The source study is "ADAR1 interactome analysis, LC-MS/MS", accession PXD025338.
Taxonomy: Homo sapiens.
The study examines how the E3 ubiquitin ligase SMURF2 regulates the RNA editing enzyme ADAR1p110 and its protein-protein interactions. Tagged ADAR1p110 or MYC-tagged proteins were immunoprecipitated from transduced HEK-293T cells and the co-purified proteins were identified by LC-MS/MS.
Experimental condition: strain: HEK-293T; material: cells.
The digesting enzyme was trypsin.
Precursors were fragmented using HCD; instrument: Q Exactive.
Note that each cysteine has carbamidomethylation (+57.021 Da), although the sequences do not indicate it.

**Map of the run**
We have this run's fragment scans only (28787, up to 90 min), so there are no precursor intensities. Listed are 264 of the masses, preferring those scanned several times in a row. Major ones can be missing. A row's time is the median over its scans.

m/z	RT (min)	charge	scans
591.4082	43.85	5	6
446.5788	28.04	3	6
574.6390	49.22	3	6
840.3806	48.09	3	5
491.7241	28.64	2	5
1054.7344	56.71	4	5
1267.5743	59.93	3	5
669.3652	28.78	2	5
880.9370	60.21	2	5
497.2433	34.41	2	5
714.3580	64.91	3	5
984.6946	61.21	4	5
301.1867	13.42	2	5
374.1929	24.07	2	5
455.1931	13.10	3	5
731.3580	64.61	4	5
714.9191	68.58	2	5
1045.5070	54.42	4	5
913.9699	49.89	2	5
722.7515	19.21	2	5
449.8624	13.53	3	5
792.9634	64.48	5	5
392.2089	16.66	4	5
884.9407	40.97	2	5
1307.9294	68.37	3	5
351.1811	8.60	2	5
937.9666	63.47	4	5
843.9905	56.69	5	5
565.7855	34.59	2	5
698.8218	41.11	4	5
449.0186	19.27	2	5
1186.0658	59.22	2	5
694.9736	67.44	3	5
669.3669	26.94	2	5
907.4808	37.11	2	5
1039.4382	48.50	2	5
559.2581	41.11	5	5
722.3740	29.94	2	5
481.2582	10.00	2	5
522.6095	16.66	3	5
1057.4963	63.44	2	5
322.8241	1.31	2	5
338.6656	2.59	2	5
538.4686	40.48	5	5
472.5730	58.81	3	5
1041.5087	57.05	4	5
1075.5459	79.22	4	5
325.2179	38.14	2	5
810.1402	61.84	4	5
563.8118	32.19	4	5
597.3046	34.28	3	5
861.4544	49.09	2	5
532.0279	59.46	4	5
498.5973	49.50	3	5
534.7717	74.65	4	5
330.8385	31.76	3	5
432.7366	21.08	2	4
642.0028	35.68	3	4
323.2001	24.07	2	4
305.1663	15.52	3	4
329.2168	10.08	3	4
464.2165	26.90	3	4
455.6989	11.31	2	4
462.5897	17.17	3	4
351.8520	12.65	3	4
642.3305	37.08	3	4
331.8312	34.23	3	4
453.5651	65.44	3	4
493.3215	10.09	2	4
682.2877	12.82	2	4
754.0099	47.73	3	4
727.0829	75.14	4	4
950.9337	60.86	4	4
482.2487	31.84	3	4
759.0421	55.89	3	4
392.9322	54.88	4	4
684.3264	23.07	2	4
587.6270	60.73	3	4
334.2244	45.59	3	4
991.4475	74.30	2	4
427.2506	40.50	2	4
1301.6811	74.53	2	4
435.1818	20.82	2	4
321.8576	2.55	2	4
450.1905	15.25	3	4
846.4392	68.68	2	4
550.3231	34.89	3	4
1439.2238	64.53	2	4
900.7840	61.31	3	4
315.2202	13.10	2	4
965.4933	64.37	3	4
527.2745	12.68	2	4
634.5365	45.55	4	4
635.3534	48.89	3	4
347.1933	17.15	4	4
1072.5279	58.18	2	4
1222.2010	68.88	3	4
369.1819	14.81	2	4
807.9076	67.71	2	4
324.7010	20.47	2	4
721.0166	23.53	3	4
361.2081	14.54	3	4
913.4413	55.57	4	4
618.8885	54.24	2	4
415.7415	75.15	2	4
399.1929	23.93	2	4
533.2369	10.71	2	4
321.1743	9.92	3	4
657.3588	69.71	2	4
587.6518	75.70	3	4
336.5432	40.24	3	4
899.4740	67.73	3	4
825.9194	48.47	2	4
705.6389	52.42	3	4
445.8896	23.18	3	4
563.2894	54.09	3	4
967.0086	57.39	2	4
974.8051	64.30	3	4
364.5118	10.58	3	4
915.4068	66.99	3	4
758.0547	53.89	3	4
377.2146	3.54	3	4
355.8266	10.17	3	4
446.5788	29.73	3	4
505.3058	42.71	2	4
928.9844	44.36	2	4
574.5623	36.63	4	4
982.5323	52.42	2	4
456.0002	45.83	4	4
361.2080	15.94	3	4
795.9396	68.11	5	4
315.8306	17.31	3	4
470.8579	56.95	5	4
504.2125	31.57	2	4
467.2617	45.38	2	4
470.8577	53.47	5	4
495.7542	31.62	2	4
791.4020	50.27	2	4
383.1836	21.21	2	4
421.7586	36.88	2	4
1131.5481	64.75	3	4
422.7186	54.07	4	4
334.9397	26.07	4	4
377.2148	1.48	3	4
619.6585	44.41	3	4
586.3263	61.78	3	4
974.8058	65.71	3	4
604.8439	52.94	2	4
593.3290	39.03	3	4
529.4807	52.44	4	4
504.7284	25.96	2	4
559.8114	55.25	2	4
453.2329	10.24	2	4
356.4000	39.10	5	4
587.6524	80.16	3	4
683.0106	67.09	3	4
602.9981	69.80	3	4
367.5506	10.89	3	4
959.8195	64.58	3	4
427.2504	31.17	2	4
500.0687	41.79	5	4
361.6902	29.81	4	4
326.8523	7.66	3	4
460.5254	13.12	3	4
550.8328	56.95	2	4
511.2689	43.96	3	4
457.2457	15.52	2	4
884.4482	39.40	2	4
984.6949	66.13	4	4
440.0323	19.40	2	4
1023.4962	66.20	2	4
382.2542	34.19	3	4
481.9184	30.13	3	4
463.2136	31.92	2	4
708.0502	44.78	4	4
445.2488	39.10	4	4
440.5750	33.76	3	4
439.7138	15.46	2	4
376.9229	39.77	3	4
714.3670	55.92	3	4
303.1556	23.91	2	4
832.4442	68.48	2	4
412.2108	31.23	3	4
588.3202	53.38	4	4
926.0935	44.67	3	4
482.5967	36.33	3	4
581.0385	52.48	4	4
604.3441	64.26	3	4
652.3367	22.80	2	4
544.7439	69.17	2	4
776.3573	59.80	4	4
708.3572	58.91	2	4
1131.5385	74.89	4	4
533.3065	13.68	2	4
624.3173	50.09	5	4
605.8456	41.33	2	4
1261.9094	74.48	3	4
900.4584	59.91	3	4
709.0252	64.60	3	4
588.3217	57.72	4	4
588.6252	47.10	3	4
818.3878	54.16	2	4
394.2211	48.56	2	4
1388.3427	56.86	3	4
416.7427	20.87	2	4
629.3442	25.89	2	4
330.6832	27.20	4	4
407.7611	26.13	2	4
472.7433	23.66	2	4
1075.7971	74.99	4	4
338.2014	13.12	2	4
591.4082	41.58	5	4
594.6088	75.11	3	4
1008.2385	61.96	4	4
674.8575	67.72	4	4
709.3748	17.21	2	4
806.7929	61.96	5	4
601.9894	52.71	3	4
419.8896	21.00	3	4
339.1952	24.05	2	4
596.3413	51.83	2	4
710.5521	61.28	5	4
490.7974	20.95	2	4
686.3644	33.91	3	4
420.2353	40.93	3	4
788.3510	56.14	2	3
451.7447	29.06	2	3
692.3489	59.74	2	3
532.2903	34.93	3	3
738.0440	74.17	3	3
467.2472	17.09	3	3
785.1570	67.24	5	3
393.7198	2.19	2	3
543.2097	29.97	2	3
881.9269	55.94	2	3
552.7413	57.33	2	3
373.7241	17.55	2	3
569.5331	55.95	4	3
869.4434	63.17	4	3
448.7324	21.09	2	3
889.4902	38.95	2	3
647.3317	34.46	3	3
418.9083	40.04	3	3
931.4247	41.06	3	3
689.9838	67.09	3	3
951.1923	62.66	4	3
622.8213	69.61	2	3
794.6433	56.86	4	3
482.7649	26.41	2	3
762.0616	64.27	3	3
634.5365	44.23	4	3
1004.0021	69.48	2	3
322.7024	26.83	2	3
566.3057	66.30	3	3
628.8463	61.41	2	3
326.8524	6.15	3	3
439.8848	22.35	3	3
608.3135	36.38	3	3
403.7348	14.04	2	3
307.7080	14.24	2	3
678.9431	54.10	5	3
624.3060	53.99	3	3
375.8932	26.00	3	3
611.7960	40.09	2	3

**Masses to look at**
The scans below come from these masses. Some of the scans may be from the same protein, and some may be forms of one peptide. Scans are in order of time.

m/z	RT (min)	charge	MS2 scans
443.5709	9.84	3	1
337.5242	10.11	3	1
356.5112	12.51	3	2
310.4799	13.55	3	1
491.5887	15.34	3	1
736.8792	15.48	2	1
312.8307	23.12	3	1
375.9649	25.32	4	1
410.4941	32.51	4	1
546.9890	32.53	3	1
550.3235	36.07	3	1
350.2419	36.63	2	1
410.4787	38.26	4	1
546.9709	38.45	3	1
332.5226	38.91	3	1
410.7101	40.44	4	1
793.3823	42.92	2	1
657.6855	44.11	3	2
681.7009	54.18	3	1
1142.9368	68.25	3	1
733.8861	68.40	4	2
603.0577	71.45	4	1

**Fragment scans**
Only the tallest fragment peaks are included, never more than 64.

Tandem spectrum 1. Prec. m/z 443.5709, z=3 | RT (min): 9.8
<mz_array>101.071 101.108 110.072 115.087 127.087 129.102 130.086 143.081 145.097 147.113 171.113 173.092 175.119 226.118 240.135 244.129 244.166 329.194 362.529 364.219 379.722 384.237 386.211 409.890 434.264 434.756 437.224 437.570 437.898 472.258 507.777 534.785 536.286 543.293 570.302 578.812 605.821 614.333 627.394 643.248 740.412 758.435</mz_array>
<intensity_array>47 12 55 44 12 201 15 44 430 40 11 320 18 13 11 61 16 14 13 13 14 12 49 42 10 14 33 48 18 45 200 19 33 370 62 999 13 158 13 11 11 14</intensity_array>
Plausible peptides:
* TAAAASEKNRGPR, probability 99%
Source protein: Leydig cell tumor 10 kDa protein homolog (C19orf53, Q9UNZ5)
Assigned peaks: y(1) (175.119), y(3) (329.194), y(6)^2 (364.219), y(8)^2 (472.258), y(9)^2 (507.777), y(10)^2 (543.293), y(11)^2 (578.812), y(11)^3 (386.211), y(12)^2 (614.333), y(12)^3 (409.890), b(2) (173.092), b(3) (244.129), y(10)-NH3^2 (534.785), y(11)-NH3^2 (570.302), y(12)-NH3^2 (605.821), b(3)-H2O (226.118), a(2) (145.097), precursor-H2O^3 (437.570), precursor-NH3^3 (437.898), int(AA-CO) (115.087), int(AA) (143.081), imm. K (101.108)

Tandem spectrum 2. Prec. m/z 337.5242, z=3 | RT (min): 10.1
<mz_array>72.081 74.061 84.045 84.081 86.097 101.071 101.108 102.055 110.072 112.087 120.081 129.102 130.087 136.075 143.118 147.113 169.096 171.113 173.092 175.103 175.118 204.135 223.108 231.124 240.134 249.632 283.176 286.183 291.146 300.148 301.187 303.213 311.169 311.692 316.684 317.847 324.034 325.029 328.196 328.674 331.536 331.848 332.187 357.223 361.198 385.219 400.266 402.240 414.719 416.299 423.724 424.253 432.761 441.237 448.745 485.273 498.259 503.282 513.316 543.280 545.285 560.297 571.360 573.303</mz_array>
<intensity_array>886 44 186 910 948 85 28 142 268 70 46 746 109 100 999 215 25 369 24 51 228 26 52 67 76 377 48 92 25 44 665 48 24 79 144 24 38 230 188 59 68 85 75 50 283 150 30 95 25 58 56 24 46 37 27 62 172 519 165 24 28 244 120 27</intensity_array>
Plausible peptides:
* RVEKHWR, probability 80%
Source protein: Eukaryotic translation initiation factor 2 subunit 3 (EIF2S3, P41091) (or a close relative), if the peptide is right
Assigned peaks: y(1) (175.118), y(2) (361.198), y(3) (498.259), y(3)^2 (249.632), b(3) (385.219), b(4) (513.316), b(2)-NH3^2 (120.081), b(5)-H2O^2 (316.684), a(3) (357.223), precursor-NH3^3 (331.848), imm. V (72.081), imm. E-H2O (84.045), imm. K-NH3 (84.081), imm. K (101.108), imm. E (102.055), imm. H (110.072), imm. R-NH3 (112.087)

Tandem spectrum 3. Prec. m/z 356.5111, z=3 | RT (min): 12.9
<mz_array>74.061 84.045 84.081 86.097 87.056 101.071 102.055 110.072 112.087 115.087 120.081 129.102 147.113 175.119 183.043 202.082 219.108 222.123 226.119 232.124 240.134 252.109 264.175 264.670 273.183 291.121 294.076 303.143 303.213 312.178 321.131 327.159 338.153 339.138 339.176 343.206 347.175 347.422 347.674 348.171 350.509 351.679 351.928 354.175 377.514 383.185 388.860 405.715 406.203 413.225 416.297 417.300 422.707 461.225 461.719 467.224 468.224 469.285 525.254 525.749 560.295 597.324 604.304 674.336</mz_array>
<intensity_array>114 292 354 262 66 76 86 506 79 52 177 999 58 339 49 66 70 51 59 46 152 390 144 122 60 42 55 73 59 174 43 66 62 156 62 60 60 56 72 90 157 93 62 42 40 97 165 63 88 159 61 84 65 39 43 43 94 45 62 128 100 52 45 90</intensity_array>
Plausible peptides:
* QQHNFTHR, probability 99%
Source protein: Transducin beta-like protein 2 (TBL2, Q9Y4P3)
Assigned peaks: y(1) (175.119), y(2) (312.178), y(3) (413.225), y(4) (560.295), y(5) (674.336), y(6)^2 (406.203), y(7)-H2O^2 (461.225), y(7)-NH3^2 (461.719), a(1) (101.071), precursor-H2O^3 (350.509), imm. T (74.061), imm. Q-NH3 (84.045), imm. N (87.056), imm. H (110.072), imm. R-NH3 (112.087), imm. F (120.081)

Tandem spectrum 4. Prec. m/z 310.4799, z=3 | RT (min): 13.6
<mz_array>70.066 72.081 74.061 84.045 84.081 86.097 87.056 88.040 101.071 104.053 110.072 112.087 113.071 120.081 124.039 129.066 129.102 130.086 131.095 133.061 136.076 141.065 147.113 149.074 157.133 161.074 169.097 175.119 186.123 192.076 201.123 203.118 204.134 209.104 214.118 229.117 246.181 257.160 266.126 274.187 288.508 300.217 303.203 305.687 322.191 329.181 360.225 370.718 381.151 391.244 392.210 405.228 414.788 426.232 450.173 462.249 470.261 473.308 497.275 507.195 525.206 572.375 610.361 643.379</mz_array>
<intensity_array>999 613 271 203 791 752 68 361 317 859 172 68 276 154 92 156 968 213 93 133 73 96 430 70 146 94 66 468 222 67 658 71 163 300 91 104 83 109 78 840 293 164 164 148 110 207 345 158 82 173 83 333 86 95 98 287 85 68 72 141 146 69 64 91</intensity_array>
Plausible peptides:
* AHGN(+0.98)SGMVR, probability 98%
Source protein: Large ribosomal subunit protein eL33 (RPL35A, P18077)
Assigned peaks: y(1) (175.119), y(2) (274.187), y(3) (405.228), y(3)^2 (203.118), y(4) (462.249), b(2) (209.104), b(3) (266.126), b(4) (381.151), b(6) (525.206), y(2)-NH3 (257.160), b(5)-H2O (450.173), b(6)-H2O (507.195), imm. V (72.081), imm. M (104.053), imm. H (110.072), imm. R-NH3 (112.087)

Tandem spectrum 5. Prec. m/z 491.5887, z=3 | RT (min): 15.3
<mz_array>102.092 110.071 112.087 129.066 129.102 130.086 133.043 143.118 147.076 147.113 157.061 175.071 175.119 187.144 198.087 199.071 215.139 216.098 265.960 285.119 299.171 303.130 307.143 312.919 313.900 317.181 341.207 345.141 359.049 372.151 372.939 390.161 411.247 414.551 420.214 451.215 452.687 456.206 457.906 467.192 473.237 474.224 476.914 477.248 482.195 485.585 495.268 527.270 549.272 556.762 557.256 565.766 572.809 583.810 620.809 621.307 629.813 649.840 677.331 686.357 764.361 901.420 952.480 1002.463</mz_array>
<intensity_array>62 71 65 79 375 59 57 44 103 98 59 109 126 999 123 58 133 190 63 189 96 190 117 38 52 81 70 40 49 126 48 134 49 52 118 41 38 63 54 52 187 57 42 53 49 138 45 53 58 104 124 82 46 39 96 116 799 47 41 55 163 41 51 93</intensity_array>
Plausible peptides:
* TIKQTHSQELCK, probability 99%
Source protein: Kinesin-like protein KIF11 (KIF11, P52732)
Assigned peaks: y(1) (147.113), y(2) (307.143), y(4) (549.272), y(5) (677.331), y(6) (764.361), y(7) (901.420), y(7)^2 (451.215), y(8) (1002.463), y(9)^2 (565.766), y(10)^2 (629.813), y(10)^3 (420.214), y(11)^2 (686.357), y(11)^3 (457.906), b(2) (215.139), b(9)^2 (527.270), b(10)^2 (583.810), y(1)-H2O (129.102), y(1)-NH3 (130.086), y(9)-H2O^2 (556.762), y(9)-NH3^2 (557.256), y(10)-H2O^2 (620.809), y(10)-NH3^2 (621.307), a(2) (187.144), precursor-H2O^3 (485.585), int(SQ-H2O) (198.087), int(SQ) (216.098), int(SQE) (345.141), int(KQTH) (495.268), imm. H (110.071), imm. C(cam) (133.043)

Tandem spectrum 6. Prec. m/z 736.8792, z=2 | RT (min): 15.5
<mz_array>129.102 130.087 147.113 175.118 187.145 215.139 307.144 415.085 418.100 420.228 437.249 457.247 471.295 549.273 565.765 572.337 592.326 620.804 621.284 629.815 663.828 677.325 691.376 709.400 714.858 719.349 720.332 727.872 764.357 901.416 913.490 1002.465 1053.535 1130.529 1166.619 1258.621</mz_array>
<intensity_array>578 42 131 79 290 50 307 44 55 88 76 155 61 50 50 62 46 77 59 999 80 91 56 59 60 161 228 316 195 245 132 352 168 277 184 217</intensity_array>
The same neutral mass as scan 5, in a different charge state and at about the same time. Recurring here: that scan's y(2), y(4), y(5), y(6), y(7), y(8), y(9)^2 and y(10)^2.
Plausible peptides:
* TIKQTHSQELCK, probability 99%
Source protein: Kinesin-like protein KIF11 (KIF11, P52732)
Assigned peaks: y(1) (147.113), y(2) (307.144), y(3) (420.228), y(4) (549.273), y(5) (677.325), y(6) (764.357), y(7) (901.416), y(8) (1002.465), y(9) (1130.529), y(9)^2 (565.765), y(10) (1258.621), y(10)^2 (629.815), b(2) (215.139), b(4) (471.295), b(5) (572.337), b(6) (709.400), b(9) (1053.535), b(10) (1166.619), b(11)^2 (663.828), y(1)-H2O (129.102), y(1)-NH3 (130.087), y(10)-H2O^2 (620.804), a(2) (187.145), precursor-H2O^2 (727.872)

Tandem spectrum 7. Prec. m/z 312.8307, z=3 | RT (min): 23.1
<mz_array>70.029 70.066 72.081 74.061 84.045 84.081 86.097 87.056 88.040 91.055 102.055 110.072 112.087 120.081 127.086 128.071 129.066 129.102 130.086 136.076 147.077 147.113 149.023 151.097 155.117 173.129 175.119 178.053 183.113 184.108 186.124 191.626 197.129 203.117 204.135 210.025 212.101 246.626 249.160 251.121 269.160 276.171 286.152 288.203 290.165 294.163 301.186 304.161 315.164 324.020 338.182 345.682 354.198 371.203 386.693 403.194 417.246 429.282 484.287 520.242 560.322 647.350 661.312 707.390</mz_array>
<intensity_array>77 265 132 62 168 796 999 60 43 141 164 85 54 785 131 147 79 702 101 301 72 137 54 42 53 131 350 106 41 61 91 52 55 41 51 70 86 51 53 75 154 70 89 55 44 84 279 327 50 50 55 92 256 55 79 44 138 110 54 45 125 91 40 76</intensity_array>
Plausible peptides:
* FKN(+0.98)ELER, probability 90%
Source protein: Eukaryotic translation initiation factor 2 subunit 3 (EIF2S3, P41091) (or a close relative)
Assigned peaks: y(1) (175.119), y(2) (304.161), y(3) (417.246), y(5) (661.312), b(2) (276.171), b(4) (520.242), y(2)-H2O (286.152), y(6)-NH3^2 (386.693), imm. E-H2O (84.045), imm. K-NH3 (84.081), imm. L/I (86.097), imm. E (102.055), imm. R-NH3 (112.087), imm. F (120.081)

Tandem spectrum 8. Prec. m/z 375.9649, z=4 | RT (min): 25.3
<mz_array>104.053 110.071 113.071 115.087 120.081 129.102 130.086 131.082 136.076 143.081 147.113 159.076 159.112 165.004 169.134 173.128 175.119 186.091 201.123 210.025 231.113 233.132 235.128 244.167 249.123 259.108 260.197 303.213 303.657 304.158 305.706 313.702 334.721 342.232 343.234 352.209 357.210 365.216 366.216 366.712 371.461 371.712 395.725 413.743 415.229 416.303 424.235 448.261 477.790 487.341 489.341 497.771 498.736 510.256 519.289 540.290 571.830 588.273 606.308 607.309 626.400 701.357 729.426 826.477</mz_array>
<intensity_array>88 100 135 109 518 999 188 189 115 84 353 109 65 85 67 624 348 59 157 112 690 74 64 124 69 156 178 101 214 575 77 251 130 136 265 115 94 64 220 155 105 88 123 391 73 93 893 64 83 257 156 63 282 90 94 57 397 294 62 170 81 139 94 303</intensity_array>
Plausible peptides:
* GTSISTKPPLTKDR, probability 99%
Source protein: Replication factor C subunit 4 (RFC4, P35249)
Assigned peaks: y(1) (175.119), y(4) (519.289), y(6) (729.426), y(6)^2 (365.216), y(7) (826.477), y(7)^2 (413.743), y(8)^2 (477.790), y(10)^2 (571.830), y(12)^3 (448.261), b(2) (159.076), a(2) (131.082), precursor-H2O^4 (371.461), precursor-NH3^4 (371.712)

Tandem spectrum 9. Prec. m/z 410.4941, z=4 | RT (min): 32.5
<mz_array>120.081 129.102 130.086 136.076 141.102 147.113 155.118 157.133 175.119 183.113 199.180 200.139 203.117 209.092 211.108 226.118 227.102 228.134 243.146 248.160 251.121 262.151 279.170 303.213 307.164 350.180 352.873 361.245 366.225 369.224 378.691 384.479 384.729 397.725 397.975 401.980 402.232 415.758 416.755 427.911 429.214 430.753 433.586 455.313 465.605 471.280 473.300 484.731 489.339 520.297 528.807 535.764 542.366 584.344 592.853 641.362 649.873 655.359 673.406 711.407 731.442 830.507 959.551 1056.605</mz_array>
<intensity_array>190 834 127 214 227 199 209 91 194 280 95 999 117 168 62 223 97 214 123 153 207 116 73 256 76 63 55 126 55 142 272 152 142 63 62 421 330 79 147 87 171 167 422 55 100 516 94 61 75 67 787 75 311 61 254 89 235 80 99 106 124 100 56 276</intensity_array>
Plausible peptides:
* NILNKPEVNQKLTK, probability 99%
Source protein: Kinesin-like protein KIF11 (KIF11, P52732)
Assigned peaks: y(1) (147.113), y(2) (248.160), y(3) (361.245), y(4) (489.339), y(6) (731.442), y(6)^2 (366.225), y(7) (830.507), y(7)^2 (415.758), y(8) (959.551), y(9) (1056.605), y(9)^2 (528.807), y(9)^3 (352.873), y(10)^2 (592.853), y(11)^2 (649.873), y(11)^3 (433.586), y(12)^3 (471.280), b(2) (228.134), y(1)-H2O (129.102), y(1)-NH3 (130.086), y(9)-NH3^2 (520.297), y(10)-NH3^2 (584.344), y(11)-NH3^2 (641.362), b(2)-NH3 (211.108), a(2) (200.139), int(PE-H2O) (209.092), int(PE) (227.102), int(NK) (243.146)

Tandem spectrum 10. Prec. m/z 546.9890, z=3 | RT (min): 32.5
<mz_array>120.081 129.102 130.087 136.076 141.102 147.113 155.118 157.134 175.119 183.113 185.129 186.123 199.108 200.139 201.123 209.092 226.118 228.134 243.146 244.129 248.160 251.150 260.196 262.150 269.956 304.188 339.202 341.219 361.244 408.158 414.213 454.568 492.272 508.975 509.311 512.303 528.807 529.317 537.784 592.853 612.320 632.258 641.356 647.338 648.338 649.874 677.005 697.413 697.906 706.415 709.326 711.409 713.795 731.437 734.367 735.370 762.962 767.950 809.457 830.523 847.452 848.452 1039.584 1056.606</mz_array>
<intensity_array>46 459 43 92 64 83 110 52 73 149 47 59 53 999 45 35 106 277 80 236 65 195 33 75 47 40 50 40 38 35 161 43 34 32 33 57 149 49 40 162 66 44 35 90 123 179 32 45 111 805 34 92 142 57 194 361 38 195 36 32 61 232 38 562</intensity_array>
Same neutral mass as scan 9, in a different charge state and at about the same time. Shared peaks include that scan's y(1), y(2), y(3), y(6), y(9), y(9)^2, y(10)^2 and y(11)^2.
Plausible peptides:
* NILNKPEVNQKLTK, probability 99%
Source protein: Kinesin-like protein KIF11 (KIF11, P52732)
Assigned peaks: y(1) (147.113), y(2) (248.160), y(3) (361.244), y(6) (731.437), y(9) (1056.606), y(9)^2 (528.807), y(10)^2 (592.853), y(11)^2 (649.874), y(12)^2 (706.415), y(13)^2 (762.962), y(13)^3 (508.975), b(2) (228.134), b(3) (341.219), b(7) (809.457), y(1)-H2O (129.102), y(1)-NH3 (130.087), y(9)-NH3 (1039.584), y(11)-NH3^2 (641.356), y(12)-H2O^2 (697.413), y(12)-NH3^2 (697.906), a(2) (200.139), int(NK) (243.146), y(13)^3 iso1 (509.311)
Likely co-fragmented peptide: SGVISGGASDLK, 2+, precursor 545.79. Ions: b(3) (244.129), y(2) (260.196), y(7) (647.338), y(8) (734.367), y(9) (847.452)

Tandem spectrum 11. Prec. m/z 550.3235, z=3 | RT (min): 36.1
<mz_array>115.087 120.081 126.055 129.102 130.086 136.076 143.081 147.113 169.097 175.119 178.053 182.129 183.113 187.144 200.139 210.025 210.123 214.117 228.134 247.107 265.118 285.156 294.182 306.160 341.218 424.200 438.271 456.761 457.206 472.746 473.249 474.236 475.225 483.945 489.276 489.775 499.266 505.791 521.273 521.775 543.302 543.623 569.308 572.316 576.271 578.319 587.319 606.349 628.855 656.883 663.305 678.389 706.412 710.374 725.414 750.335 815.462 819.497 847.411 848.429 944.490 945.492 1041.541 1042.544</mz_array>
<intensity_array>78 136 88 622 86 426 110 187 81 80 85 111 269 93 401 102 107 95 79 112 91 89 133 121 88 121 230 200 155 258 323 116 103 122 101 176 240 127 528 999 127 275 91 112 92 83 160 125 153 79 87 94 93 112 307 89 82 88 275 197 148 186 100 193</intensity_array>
Plausible peptides:
* AKHVKHELAEIVFK, probability 99%
Source protein: Small ribosomal subunit protein uS17m (MRPS17, Q9Y2R5)
Assigned peaks: y(1) (147.113), y(2) (294.182), y(6) (706.412), y(7) (819.497), y(9)^2 (543.302), y(11)^2 (656.883), y(12)^2 (725.414), y(12)^3 (483.945), b(2) (200.139), b(10)^2 (572.316), b(11)^2 (628.855), b(12)^2 (678.389), y(1)-H2O (129.102), y(1)-NH3 (130.086), b(2)-H2O (182.129), b(2)-NH3 (183.113), b(4)-NH3^2 (210.123), imm. F (120.081)

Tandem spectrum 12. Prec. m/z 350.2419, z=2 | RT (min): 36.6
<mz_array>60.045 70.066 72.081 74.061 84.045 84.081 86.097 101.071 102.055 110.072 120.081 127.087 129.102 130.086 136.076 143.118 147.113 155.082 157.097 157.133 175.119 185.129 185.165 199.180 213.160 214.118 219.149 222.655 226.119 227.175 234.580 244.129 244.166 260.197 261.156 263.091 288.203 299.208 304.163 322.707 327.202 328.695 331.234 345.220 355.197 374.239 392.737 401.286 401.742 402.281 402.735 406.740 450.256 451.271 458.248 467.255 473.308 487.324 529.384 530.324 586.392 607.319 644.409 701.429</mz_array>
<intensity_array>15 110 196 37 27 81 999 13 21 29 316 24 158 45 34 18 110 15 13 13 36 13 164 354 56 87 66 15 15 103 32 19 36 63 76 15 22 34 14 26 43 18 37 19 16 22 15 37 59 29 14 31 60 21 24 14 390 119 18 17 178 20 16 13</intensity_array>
Plausible peptides:
* LLAAALK, probability 95%
Source protein: Transducin beta-like protein 2 (TBL2, Q9Y4P3) (or a close relative)
Assigned peaks: y(1) (147.113), y(2) (260.197), y(3) (331.234), y(5) (473.308), y(6) (586.392), b(2) (227.175), y(1)-H2O (129.102), y(1)-NH3 (130.086), a(2) (199.180), int(LA-CO) (157.133), int(LA) (185.129), int(AAA) (214.118), int(LAAA) (327.202), imm. K-NH3 (84.081), imm. L/I (86.097)

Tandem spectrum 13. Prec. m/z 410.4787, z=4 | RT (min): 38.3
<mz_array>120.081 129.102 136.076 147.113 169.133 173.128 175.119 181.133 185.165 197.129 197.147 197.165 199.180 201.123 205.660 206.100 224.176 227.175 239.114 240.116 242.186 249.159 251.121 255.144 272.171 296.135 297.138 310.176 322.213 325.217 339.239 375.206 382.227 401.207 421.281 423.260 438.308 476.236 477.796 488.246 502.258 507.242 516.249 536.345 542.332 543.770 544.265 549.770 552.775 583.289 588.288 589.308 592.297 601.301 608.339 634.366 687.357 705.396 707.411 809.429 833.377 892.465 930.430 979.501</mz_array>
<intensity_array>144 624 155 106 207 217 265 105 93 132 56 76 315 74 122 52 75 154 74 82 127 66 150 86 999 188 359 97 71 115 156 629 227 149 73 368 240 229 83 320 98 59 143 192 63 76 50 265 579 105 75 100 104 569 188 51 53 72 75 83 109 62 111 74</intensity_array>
Plausible peptides:
* KIPVPPRDFTSEPR, probability 99%
Source protein: Eukaryotic translation initiation factor 2 subunit 3 (EIF2S3, P41091) (or a close relative)
Assigned peaks: y(1) (175.119), y(2) (272.171), y(4) (488.246), y(9)^2 (552.775), y(10)^2 (601.301), b(2) (242.186), b(3) (339.239), b(4) (438.308), y(2)-NH3 (255.144), y(7)-H2O (833.377), y(9)-H2O^2 (543.770), y(9)-NH3^2 (544.265), y(10)-H2O^2 (592.297), b(2)-H2O (224.176), b(3)-NH3 (322.213), b(4)-NH3 (421.281), imm. F (120.081)

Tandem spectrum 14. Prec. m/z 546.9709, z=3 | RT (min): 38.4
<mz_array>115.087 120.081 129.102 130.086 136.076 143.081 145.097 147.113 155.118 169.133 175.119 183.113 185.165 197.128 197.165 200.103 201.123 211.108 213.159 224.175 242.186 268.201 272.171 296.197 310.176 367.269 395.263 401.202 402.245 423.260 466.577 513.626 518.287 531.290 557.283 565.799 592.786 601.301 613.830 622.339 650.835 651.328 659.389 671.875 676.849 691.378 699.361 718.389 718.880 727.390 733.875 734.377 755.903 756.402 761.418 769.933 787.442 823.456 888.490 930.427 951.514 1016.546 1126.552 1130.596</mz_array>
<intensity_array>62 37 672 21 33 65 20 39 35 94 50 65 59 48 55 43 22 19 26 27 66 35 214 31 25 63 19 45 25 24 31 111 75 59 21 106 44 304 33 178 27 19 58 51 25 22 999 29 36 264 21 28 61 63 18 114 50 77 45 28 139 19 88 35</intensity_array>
The same neutral mass as scan 13, in a different charge state and at about the same time. Recurring here: that scan's b(2), y(1), y(2) and y(10)^2.
Plausible peptides:
* KIPVPPRDFTSEPR, probability 90%
Source protein: Eukaryotic translation initiation factor 2 subunit 3 (EIF2S3, P41091) (or a close relative)
Assigned peaks: y(1) (175.119), y(2) (272.171), y(10)^2 (601.301), y(11)^2 (650.835), y(12)^2 (699.361), y(12)^3 (466.577), y(13)^2 (755.903), b(2) (242.186), y(10)-NH3^2 (592.786), b(2)-H2O (224.175), imm. F (120.081), y(13)^2 iso1 (756.402)

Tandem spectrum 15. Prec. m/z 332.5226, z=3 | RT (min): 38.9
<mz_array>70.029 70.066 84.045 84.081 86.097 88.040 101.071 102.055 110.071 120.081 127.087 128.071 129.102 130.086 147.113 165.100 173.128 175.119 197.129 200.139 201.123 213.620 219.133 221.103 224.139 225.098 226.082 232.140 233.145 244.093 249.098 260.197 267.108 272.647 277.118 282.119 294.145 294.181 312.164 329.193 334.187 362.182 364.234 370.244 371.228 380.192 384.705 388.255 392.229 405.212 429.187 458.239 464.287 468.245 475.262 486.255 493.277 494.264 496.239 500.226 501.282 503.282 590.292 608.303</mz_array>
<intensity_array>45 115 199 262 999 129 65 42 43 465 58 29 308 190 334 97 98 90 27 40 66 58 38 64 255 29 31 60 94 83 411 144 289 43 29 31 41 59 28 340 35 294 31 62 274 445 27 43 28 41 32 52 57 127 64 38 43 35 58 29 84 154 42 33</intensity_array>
Plausible peptides:
* EHLLDQLK, probability 99%
Source protein: Kinesin-like protein KIF11 (KIF11, P52732)
Assigned peaks: y(1) (147.113), y(2) (260.197), y(3) (388.255), y(4) (503.282), b(2) (267.108), b(3) (380.192), b(4) (493.277), b(5) (608.303), y(1)-H2O (129.102), y(1)-NH3 (130.086), y(3)-H2O (370.244), y(3)-NH3 (371.228), y(4)-NH3 (486.255), b(2)-H2O (249.098), b(3)-H2O (362.182), b(4)-H2O (475.262), b(5)-H2O (590.292), a(1) (102.055), int(DQ) (244.093), int(HLL) (364.234), imm. E-H2O (84.045), imm. K-NH3 (84.081), imm. L/I (86.097), imm. D (88.040), imm. Q (101.071), imm. H (110.071)

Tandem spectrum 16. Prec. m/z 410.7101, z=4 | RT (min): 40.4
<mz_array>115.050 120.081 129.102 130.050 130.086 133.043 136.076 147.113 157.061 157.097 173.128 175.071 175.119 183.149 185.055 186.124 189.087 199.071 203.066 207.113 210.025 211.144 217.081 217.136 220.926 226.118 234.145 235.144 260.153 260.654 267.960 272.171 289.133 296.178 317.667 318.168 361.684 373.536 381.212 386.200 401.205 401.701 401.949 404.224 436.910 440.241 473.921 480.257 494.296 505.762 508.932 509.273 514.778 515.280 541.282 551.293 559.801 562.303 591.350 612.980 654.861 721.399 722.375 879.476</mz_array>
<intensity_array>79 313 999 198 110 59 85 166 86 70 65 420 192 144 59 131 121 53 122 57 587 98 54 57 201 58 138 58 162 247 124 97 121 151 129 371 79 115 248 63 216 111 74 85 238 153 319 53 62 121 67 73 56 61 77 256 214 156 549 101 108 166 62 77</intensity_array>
Plausible peptides:
* DSEGKLMCKPIFSK, probability 99%
Source protein: Eukaryotic translation initiation factor 2 subunit 3 (EIF2S3, P41091)
Assigned peaks: y(1) (147.113), y(2) (234.145), y(3) (381.212), y(4) (494.296), y(5) (591.350), y(5)^2 (296.178), y(7) (879.476), y(7)^2 (440.241), y(8)^2 (505.762), y(9)^2 (562.303), y(11)^2 (654.861), y(11)^3 (436.910), y(13)^3 (508.932), b(2) (203.066), y(1)-H2O (129.102), y(1)-NH3 (130.086), b(2)-H2O (185.055), a(2) (175.071), imm. F (120.081), imm. C(cam) (133.043)

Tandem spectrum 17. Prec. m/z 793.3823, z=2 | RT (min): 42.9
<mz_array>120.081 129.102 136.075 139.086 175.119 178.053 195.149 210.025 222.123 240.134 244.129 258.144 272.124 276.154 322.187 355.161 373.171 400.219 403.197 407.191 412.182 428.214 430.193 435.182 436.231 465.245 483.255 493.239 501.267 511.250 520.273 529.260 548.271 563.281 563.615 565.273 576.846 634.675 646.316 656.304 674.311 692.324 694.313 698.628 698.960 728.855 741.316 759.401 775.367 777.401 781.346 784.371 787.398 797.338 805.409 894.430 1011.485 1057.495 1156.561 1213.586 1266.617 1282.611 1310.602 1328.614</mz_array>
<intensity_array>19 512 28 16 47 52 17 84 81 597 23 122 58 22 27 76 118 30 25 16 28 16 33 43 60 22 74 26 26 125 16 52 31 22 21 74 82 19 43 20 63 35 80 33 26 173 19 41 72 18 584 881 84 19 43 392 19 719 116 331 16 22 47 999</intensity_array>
Plausible peptides:
* EKN(+0.98)GVYISEENFR, probability 99%
Source protein: Kinesin-like protein KIF11 (KIF11, P52732)
Assigned peaks: y(1) (175.119), y(2) (322.187), y(3) (436.231), y(4) (565.273), y(5) (694.313), y(6) (781.346), y(7) (894.430), y(8) (1057.495), y(9) (1156.561), y(10) (1213.586), y(11) (1328.614), y(12)^2 (728.855), b(2) (258.144), b(3) (373.171), b(4) (430.193), b(5) (529.260), b(6) (692.324), b(7) (805.409), b(9)^2 (511.250), y(11)-H2O (1310.602), b(2)-H2O (240.134), b(3)-H2O (355.161), b(4)-H2O (412.182), b(6)-H2O (674.311), b(7)-H2O (787.398), a(5) (501.267), precursor-H2O^2 (784.371), int(KN(+0.98)) (244.129), int(N(+0.98)GV) (272.124), int(KN(+0.98)GV) (400.219), imm. F (120.081), imm. Y (136.075)

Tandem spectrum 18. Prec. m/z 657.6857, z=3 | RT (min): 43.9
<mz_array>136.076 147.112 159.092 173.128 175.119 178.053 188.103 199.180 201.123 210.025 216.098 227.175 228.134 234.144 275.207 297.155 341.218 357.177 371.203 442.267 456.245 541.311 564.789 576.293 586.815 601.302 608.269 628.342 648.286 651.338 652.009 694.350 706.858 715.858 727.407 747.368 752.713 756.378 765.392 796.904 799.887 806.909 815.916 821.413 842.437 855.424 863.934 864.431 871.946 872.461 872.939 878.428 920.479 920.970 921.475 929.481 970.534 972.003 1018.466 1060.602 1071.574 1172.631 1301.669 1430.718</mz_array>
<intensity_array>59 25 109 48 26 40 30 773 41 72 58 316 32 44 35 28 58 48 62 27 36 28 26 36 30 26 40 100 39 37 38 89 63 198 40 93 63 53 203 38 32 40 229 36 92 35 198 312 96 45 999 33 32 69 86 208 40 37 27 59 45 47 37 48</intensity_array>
Plausible peptides:
* LLNTVEETTKDVSGLHSK, probability 99%
Source protein: Kinesin-like protein KIF11 (KIF11, P52732)
Assigned peaks: y(1) (147.112), y(2) (234.144), y(3) (371.203), y(5) (541.311), y(6) (628.342), y(7) (727.407), y(8) (842.437), y(9) (970.534), y(10) (1071.574), y(11) (1172.631), y(11)^2 (586.815), y(12) (1301.669), y(12)^2 (651.338), y(13)^2 (715.858), y(14)^2 (765.392), y(15)^2 (815.916), y(16)^2 (872.939), y(17)^2 (929.481), b(2) (227.175), b(3) (341.218), b(4) (442.267), b(13) (1430.718), y(14)-H2O^2 (756.378), y(15)-H2O^2 (806.909), y(16)-H2O^2 (863.934), y(16)-NH3^2 (864.431), y(17)-H2O^2 (920.479), y(17)-NH3^2 (920.970), b(13)-H2O^2 (706.858), a(2) (199.180), precursor-NH3^3 (652.009), int(TV-CO) (173.128), int(NT-CO) (188.103), int(TV) (201.123), int(NT) (216.098), int(LN) (228.134), y(17)-NH3^2 iso1 (921.475)

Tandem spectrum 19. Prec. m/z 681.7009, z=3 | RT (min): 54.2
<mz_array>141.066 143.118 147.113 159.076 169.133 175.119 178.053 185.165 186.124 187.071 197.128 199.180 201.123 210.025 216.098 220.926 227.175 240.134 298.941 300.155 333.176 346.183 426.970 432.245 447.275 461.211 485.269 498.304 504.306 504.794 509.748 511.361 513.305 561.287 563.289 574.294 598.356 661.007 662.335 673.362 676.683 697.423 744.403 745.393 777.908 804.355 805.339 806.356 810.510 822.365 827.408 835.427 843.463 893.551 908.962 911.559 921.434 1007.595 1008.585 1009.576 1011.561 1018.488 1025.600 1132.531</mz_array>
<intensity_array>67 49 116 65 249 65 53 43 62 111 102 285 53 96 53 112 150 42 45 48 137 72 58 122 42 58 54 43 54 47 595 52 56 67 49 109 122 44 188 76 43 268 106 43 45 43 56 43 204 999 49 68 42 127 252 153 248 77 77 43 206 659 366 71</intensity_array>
Plausible peptides:
* ADLGKIVLTNPVCTEVGEK, probability 99%
Source protein: Eukaryotic translation initiation factor 2 subunit 3 (EIF2S3, P41091) (or a close relative)
Assigned peaks: y(1) (147.113), y(3) (333.176), y(4) (432.245), y(5) (561.287), y(6) (662.335), y(7) (822.365), y(8) (921.434), y(9) (1018.488), y(9)^2 (509.748), y(10) (1132.531), b(2) (187.071), b(3) (300.155), b(5) (485.269), b(6) (598.356), b(7) (697.423), b(8) (810.510), b(9) (911.559), b(10) (1025.600), b(10)^2 (513.305), y(7)-H2O (804.355), y(7)-NH3 (805.339), b(9)-H2O (893.551), b(9)-H2O^2 (447.275), b(10)-H2O (1007.595), b(10)-NH3^2 (504.794), a(2) (159.076), int(PV-CO) (169.133), int(GK) (186.124), int(PV) (197.128), int(TN) (216.098)

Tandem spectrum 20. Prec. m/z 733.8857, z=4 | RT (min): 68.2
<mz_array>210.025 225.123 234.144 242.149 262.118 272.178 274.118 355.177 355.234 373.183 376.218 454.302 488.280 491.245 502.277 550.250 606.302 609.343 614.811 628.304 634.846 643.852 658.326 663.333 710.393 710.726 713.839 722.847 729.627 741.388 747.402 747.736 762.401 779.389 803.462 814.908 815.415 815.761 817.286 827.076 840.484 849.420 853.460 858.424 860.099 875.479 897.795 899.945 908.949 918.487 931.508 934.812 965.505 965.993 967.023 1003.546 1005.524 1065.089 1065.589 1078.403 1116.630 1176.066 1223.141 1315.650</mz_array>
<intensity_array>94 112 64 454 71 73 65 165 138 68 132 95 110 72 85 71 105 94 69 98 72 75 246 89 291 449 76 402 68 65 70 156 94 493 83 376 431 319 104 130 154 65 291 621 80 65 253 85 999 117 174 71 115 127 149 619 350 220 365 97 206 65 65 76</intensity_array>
Plausible peptides:
* LQLVKEEYITSALESTEEKLHDAASK, probability 99%
Source protein: Kinesin-like protein KIF11 (KIF11, P52732)
Assigned peaks: y(2) (234.144), y(4) (376.218), y(5) (491.245), y(6) (628.304), y(7) (741.388), y(11)^2 (614.811), y(12) (1315.650), y(12)^2 (658.326), y(13)^2 (722.847), y(14)^2 (779.389), y(15)^2 (814.908), y(16)^2 (858.424), y(17)^2 (908.949), y(17)^3 (606.302), y(21)^2 (1176.066), y(22)^3 (827.076), y(23)^3 (860.099), y(24)^3 (897.795), b(2) (242.149), b(3) (355.234), b(4) (454.302), b(7) (840.484), b(8) (1003.546), b(8)^2 (502.277), b(9) (1116.630), b(10)^2 (609.343), y(13)-H2O^2 (713.839), y(16)-H2O^2 (849.420), y(17)-H2O^2 (899.945), b(2)-NH3 (225.123), b(11)-H2O^2 (643.852), precursor-NH3^4 (729.627), int(KEEY) (550.250), y(15)^2 iso1 (815.415)

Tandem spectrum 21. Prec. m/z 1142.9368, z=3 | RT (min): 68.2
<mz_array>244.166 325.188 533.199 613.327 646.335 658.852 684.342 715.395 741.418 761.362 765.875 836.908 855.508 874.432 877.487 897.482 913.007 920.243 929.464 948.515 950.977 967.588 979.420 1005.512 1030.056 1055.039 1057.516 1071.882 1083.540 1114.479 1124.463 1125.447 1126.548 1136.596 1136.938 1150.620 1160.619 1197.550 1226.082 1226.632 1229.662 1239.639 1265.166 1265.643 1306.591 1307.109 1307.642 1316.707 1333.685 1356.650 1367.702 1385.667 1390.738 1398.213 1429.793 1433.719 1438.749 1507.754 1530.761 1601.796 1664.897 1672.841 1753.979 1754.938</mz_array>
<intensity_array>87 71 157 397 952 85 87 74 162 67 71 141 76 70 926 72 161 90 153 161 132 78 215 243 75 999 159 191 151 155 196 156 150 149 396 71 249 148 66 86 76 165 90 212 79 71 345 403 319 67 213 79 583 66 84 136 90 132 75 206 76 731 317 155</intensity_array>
Plausible peptides:
* IVSLFAEHNDLQYAAPGGLIGVGTKIDPTLCR as its M+1 isotope, probability 99%
Source protein: Eukaryotic translation initiation factor 2 subunit 3 (EIF2S3, P41091) (or a close relative)
Assigned peaks: y(5) (646.335), y(6) (761.362), y(7) (874.432), y(10) (1160.619), y(12) (1316.707), y(12)^2 (658.852), y(13) (1429.793), y(13)^2 (715.395), y(17) (1753.979), y(17)^2 (877.487), y(18)^2 (913.007), y(19)^2 (948.515), y(20)^2 (1030.056), y(22)^2 (1150.620), y(24)^2 (1265.166), y(25)^2 (1333.685), y(26)^2 (1398.213), y(27)^2 (1433.719), y(30)^3 (1071.882), b(8) (897.482), b(10) (1126.548), b(11) (1239.639), b(12) (1367.702), b(12)^2 (684.342), b(13) (1530.761), b(13)^2 (765.875), b(14) (1601.796), b(15) (1672.841), b(15)^2 (836.908), b(27)^2 (1390.738), precursor-H2O^3 (1136.596), precursor-NH3^3 (1136.938), int(PGGL) (325.188)

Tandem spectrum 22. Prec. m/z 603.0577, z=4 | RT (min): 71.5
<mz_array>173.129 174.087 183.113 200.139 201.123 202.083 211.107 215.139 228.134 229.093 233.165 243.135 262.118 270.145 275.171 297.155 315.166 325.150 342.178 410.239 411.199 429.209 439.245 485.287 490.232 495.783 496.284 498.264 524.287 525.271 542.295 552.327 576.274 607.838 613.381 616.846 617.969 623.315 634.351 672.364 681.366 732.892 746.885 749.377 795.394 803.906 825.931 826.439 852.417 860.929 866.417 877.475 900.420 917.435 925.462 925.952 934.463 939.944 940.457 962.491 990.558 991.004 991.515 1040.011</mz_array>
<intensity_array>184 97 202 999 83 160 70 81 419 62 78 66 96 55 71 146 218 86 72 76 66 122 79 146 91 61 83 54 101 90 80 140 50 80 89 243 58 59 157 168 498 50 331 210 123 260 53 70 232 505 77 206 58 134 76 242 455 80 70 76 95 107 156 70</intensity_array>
Plausible peptides:
* NLNSLFNNMEELIKDGSSKQK, probability 99%
Source protein: Kinesin-like protein KIF11 (KIF11, P52732)
Assigned peaks: y(2) (275.171), y(6) (634.351), y(7) (749.377), y(8) (877.475), y(8)^2 (439.245), y(9) (990.558), y(9)^2 (495.783), y(10)^2 (552.327), y(11)^2 (616.846), y(12)^2 (681.366), y(13)^2 (746.885), y(13)^3 (498.264), y(14)^2 (803.906), y(15)^2 (860.929), y(16)^2 (934.463), y(16)^3 (623.315), y(17)^2 (991.004), b(2) (228.134), b(3) (342.178), b(4) (429.209), b(5) (542.295), b(8) (917.435), y(11)-H2O^2 (607.838), y(12)-H2O^2 (672.364), y(14)-NH3^2 (795.394), y(15)-NH3^2 (852.417), y(16)-H2O^2 (925.462), y(16)-NH3^2 (925.952), b(2)-NH3 (211.107), b(3)-NH3 (325.150), b(4)-H2O (411.199), b(5)-H2O (524.287), b(5)-NH3 (525.271), b(8)-NH3 (900.420), a(2) (200.139), int(SL-CO) (173.129), int(NS-CO) (174.087), int(SL-H2O) (183.113), int(SL) (201.123), int(NS) (202.083), int(EL-CO) (215.139), int(NN) (229.093), int(EL) (243.135), int(FN) (262.118), int(LNS-H2O) (297.155), int(LNS) (315.166)

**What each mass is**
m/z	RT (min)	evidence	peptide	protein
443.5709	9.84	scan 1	TAAAASEKNRGPR	C19orf53
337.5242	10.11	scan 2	RVEKHWR (uncertain)	EIF2S3 (or a close relative), if the peptide is right
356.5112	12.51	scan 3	QQHNFTHR	TBL2
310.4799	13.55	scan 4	AHGN(+0.98)SGMVR	RPL35A
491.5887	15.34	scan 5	TIKQTHSQELCK	KIF11
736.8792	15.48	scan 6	TIKQTHSQELCK	KIF11
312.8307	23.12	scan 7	FKN(+0.98)ELER	EIF2S3 (or a close relative)
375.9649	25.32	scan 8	GTSISTKPPLTKDR	RFC4
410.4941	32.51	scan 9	NILNKPEVNQKLTK	KIF11
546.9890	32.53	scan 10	NILNKPEVNQKLTK	KIF11
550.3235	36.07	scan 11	AKHVKHELAEIVFK	MRPS17
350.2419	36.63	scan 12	LLAAALK	TBL2 (or a close relative)
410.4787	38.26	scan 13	KIPVPPRDFTSEPR	EIF2S3 (or a close relative)
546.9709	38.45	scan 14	KIPVPPRDFTSEPR	EIF2S3 (or a close relative)
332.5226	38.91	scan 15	EHLLDQLK	KIF11
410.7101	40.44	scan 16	DSEGKLMCKPIFSK	EIF2S3
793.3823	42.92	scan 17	EKN(+0.98)GVYISEENFR	KIF11
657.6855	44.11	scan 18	LLNTVEETTKDVSGLHSK	KIF11
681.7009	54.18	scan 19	ADLGKIVLTNPVCTEVGEK	EIF2S3 (or a close relative)
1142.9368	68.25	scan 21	IVSLFAEHNDLQYAAPGGLIGVGTKIDPTLCR as its M+1 isotope	EIF2S3 (or a close relative)
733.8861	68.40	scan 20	LQLVKEEYITSALESTEEKLHDAASK	KIF11
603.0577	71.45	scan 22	NLNSLFNNMEELIKDGSSKQK	KIF11

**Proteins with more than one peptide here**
- Scans 3 and 12: 2 peptides of Transducin beta-like protein 2 (TBL2, Q9Y4P3). These scans cover residues 73-87 of its 447 residues. 1 of the peptides could also come from a close relative.
- Scans 5, 6, 9, 10, 15, 17, 18, 20 and 22: 7 peptides of Kinesin-like protein KIF11 (KIF11, P52732). These scans cover residues 358-371, 394-406, 473-516, 537-557, 713-724 and 945-952 of its 1056 residues.
- Scans 7, 13, 14, 16, 19 and 21: 5 peptides of Eukaryotic translation initiation factor 2 subunit 3 (EIF2S3, P41091). These scans cover residues 69-75, 242-255, 304-349 and 422-440 of its 472 residues. 4 of the peptides could also come from a close relative. Scan 2 may belong here too.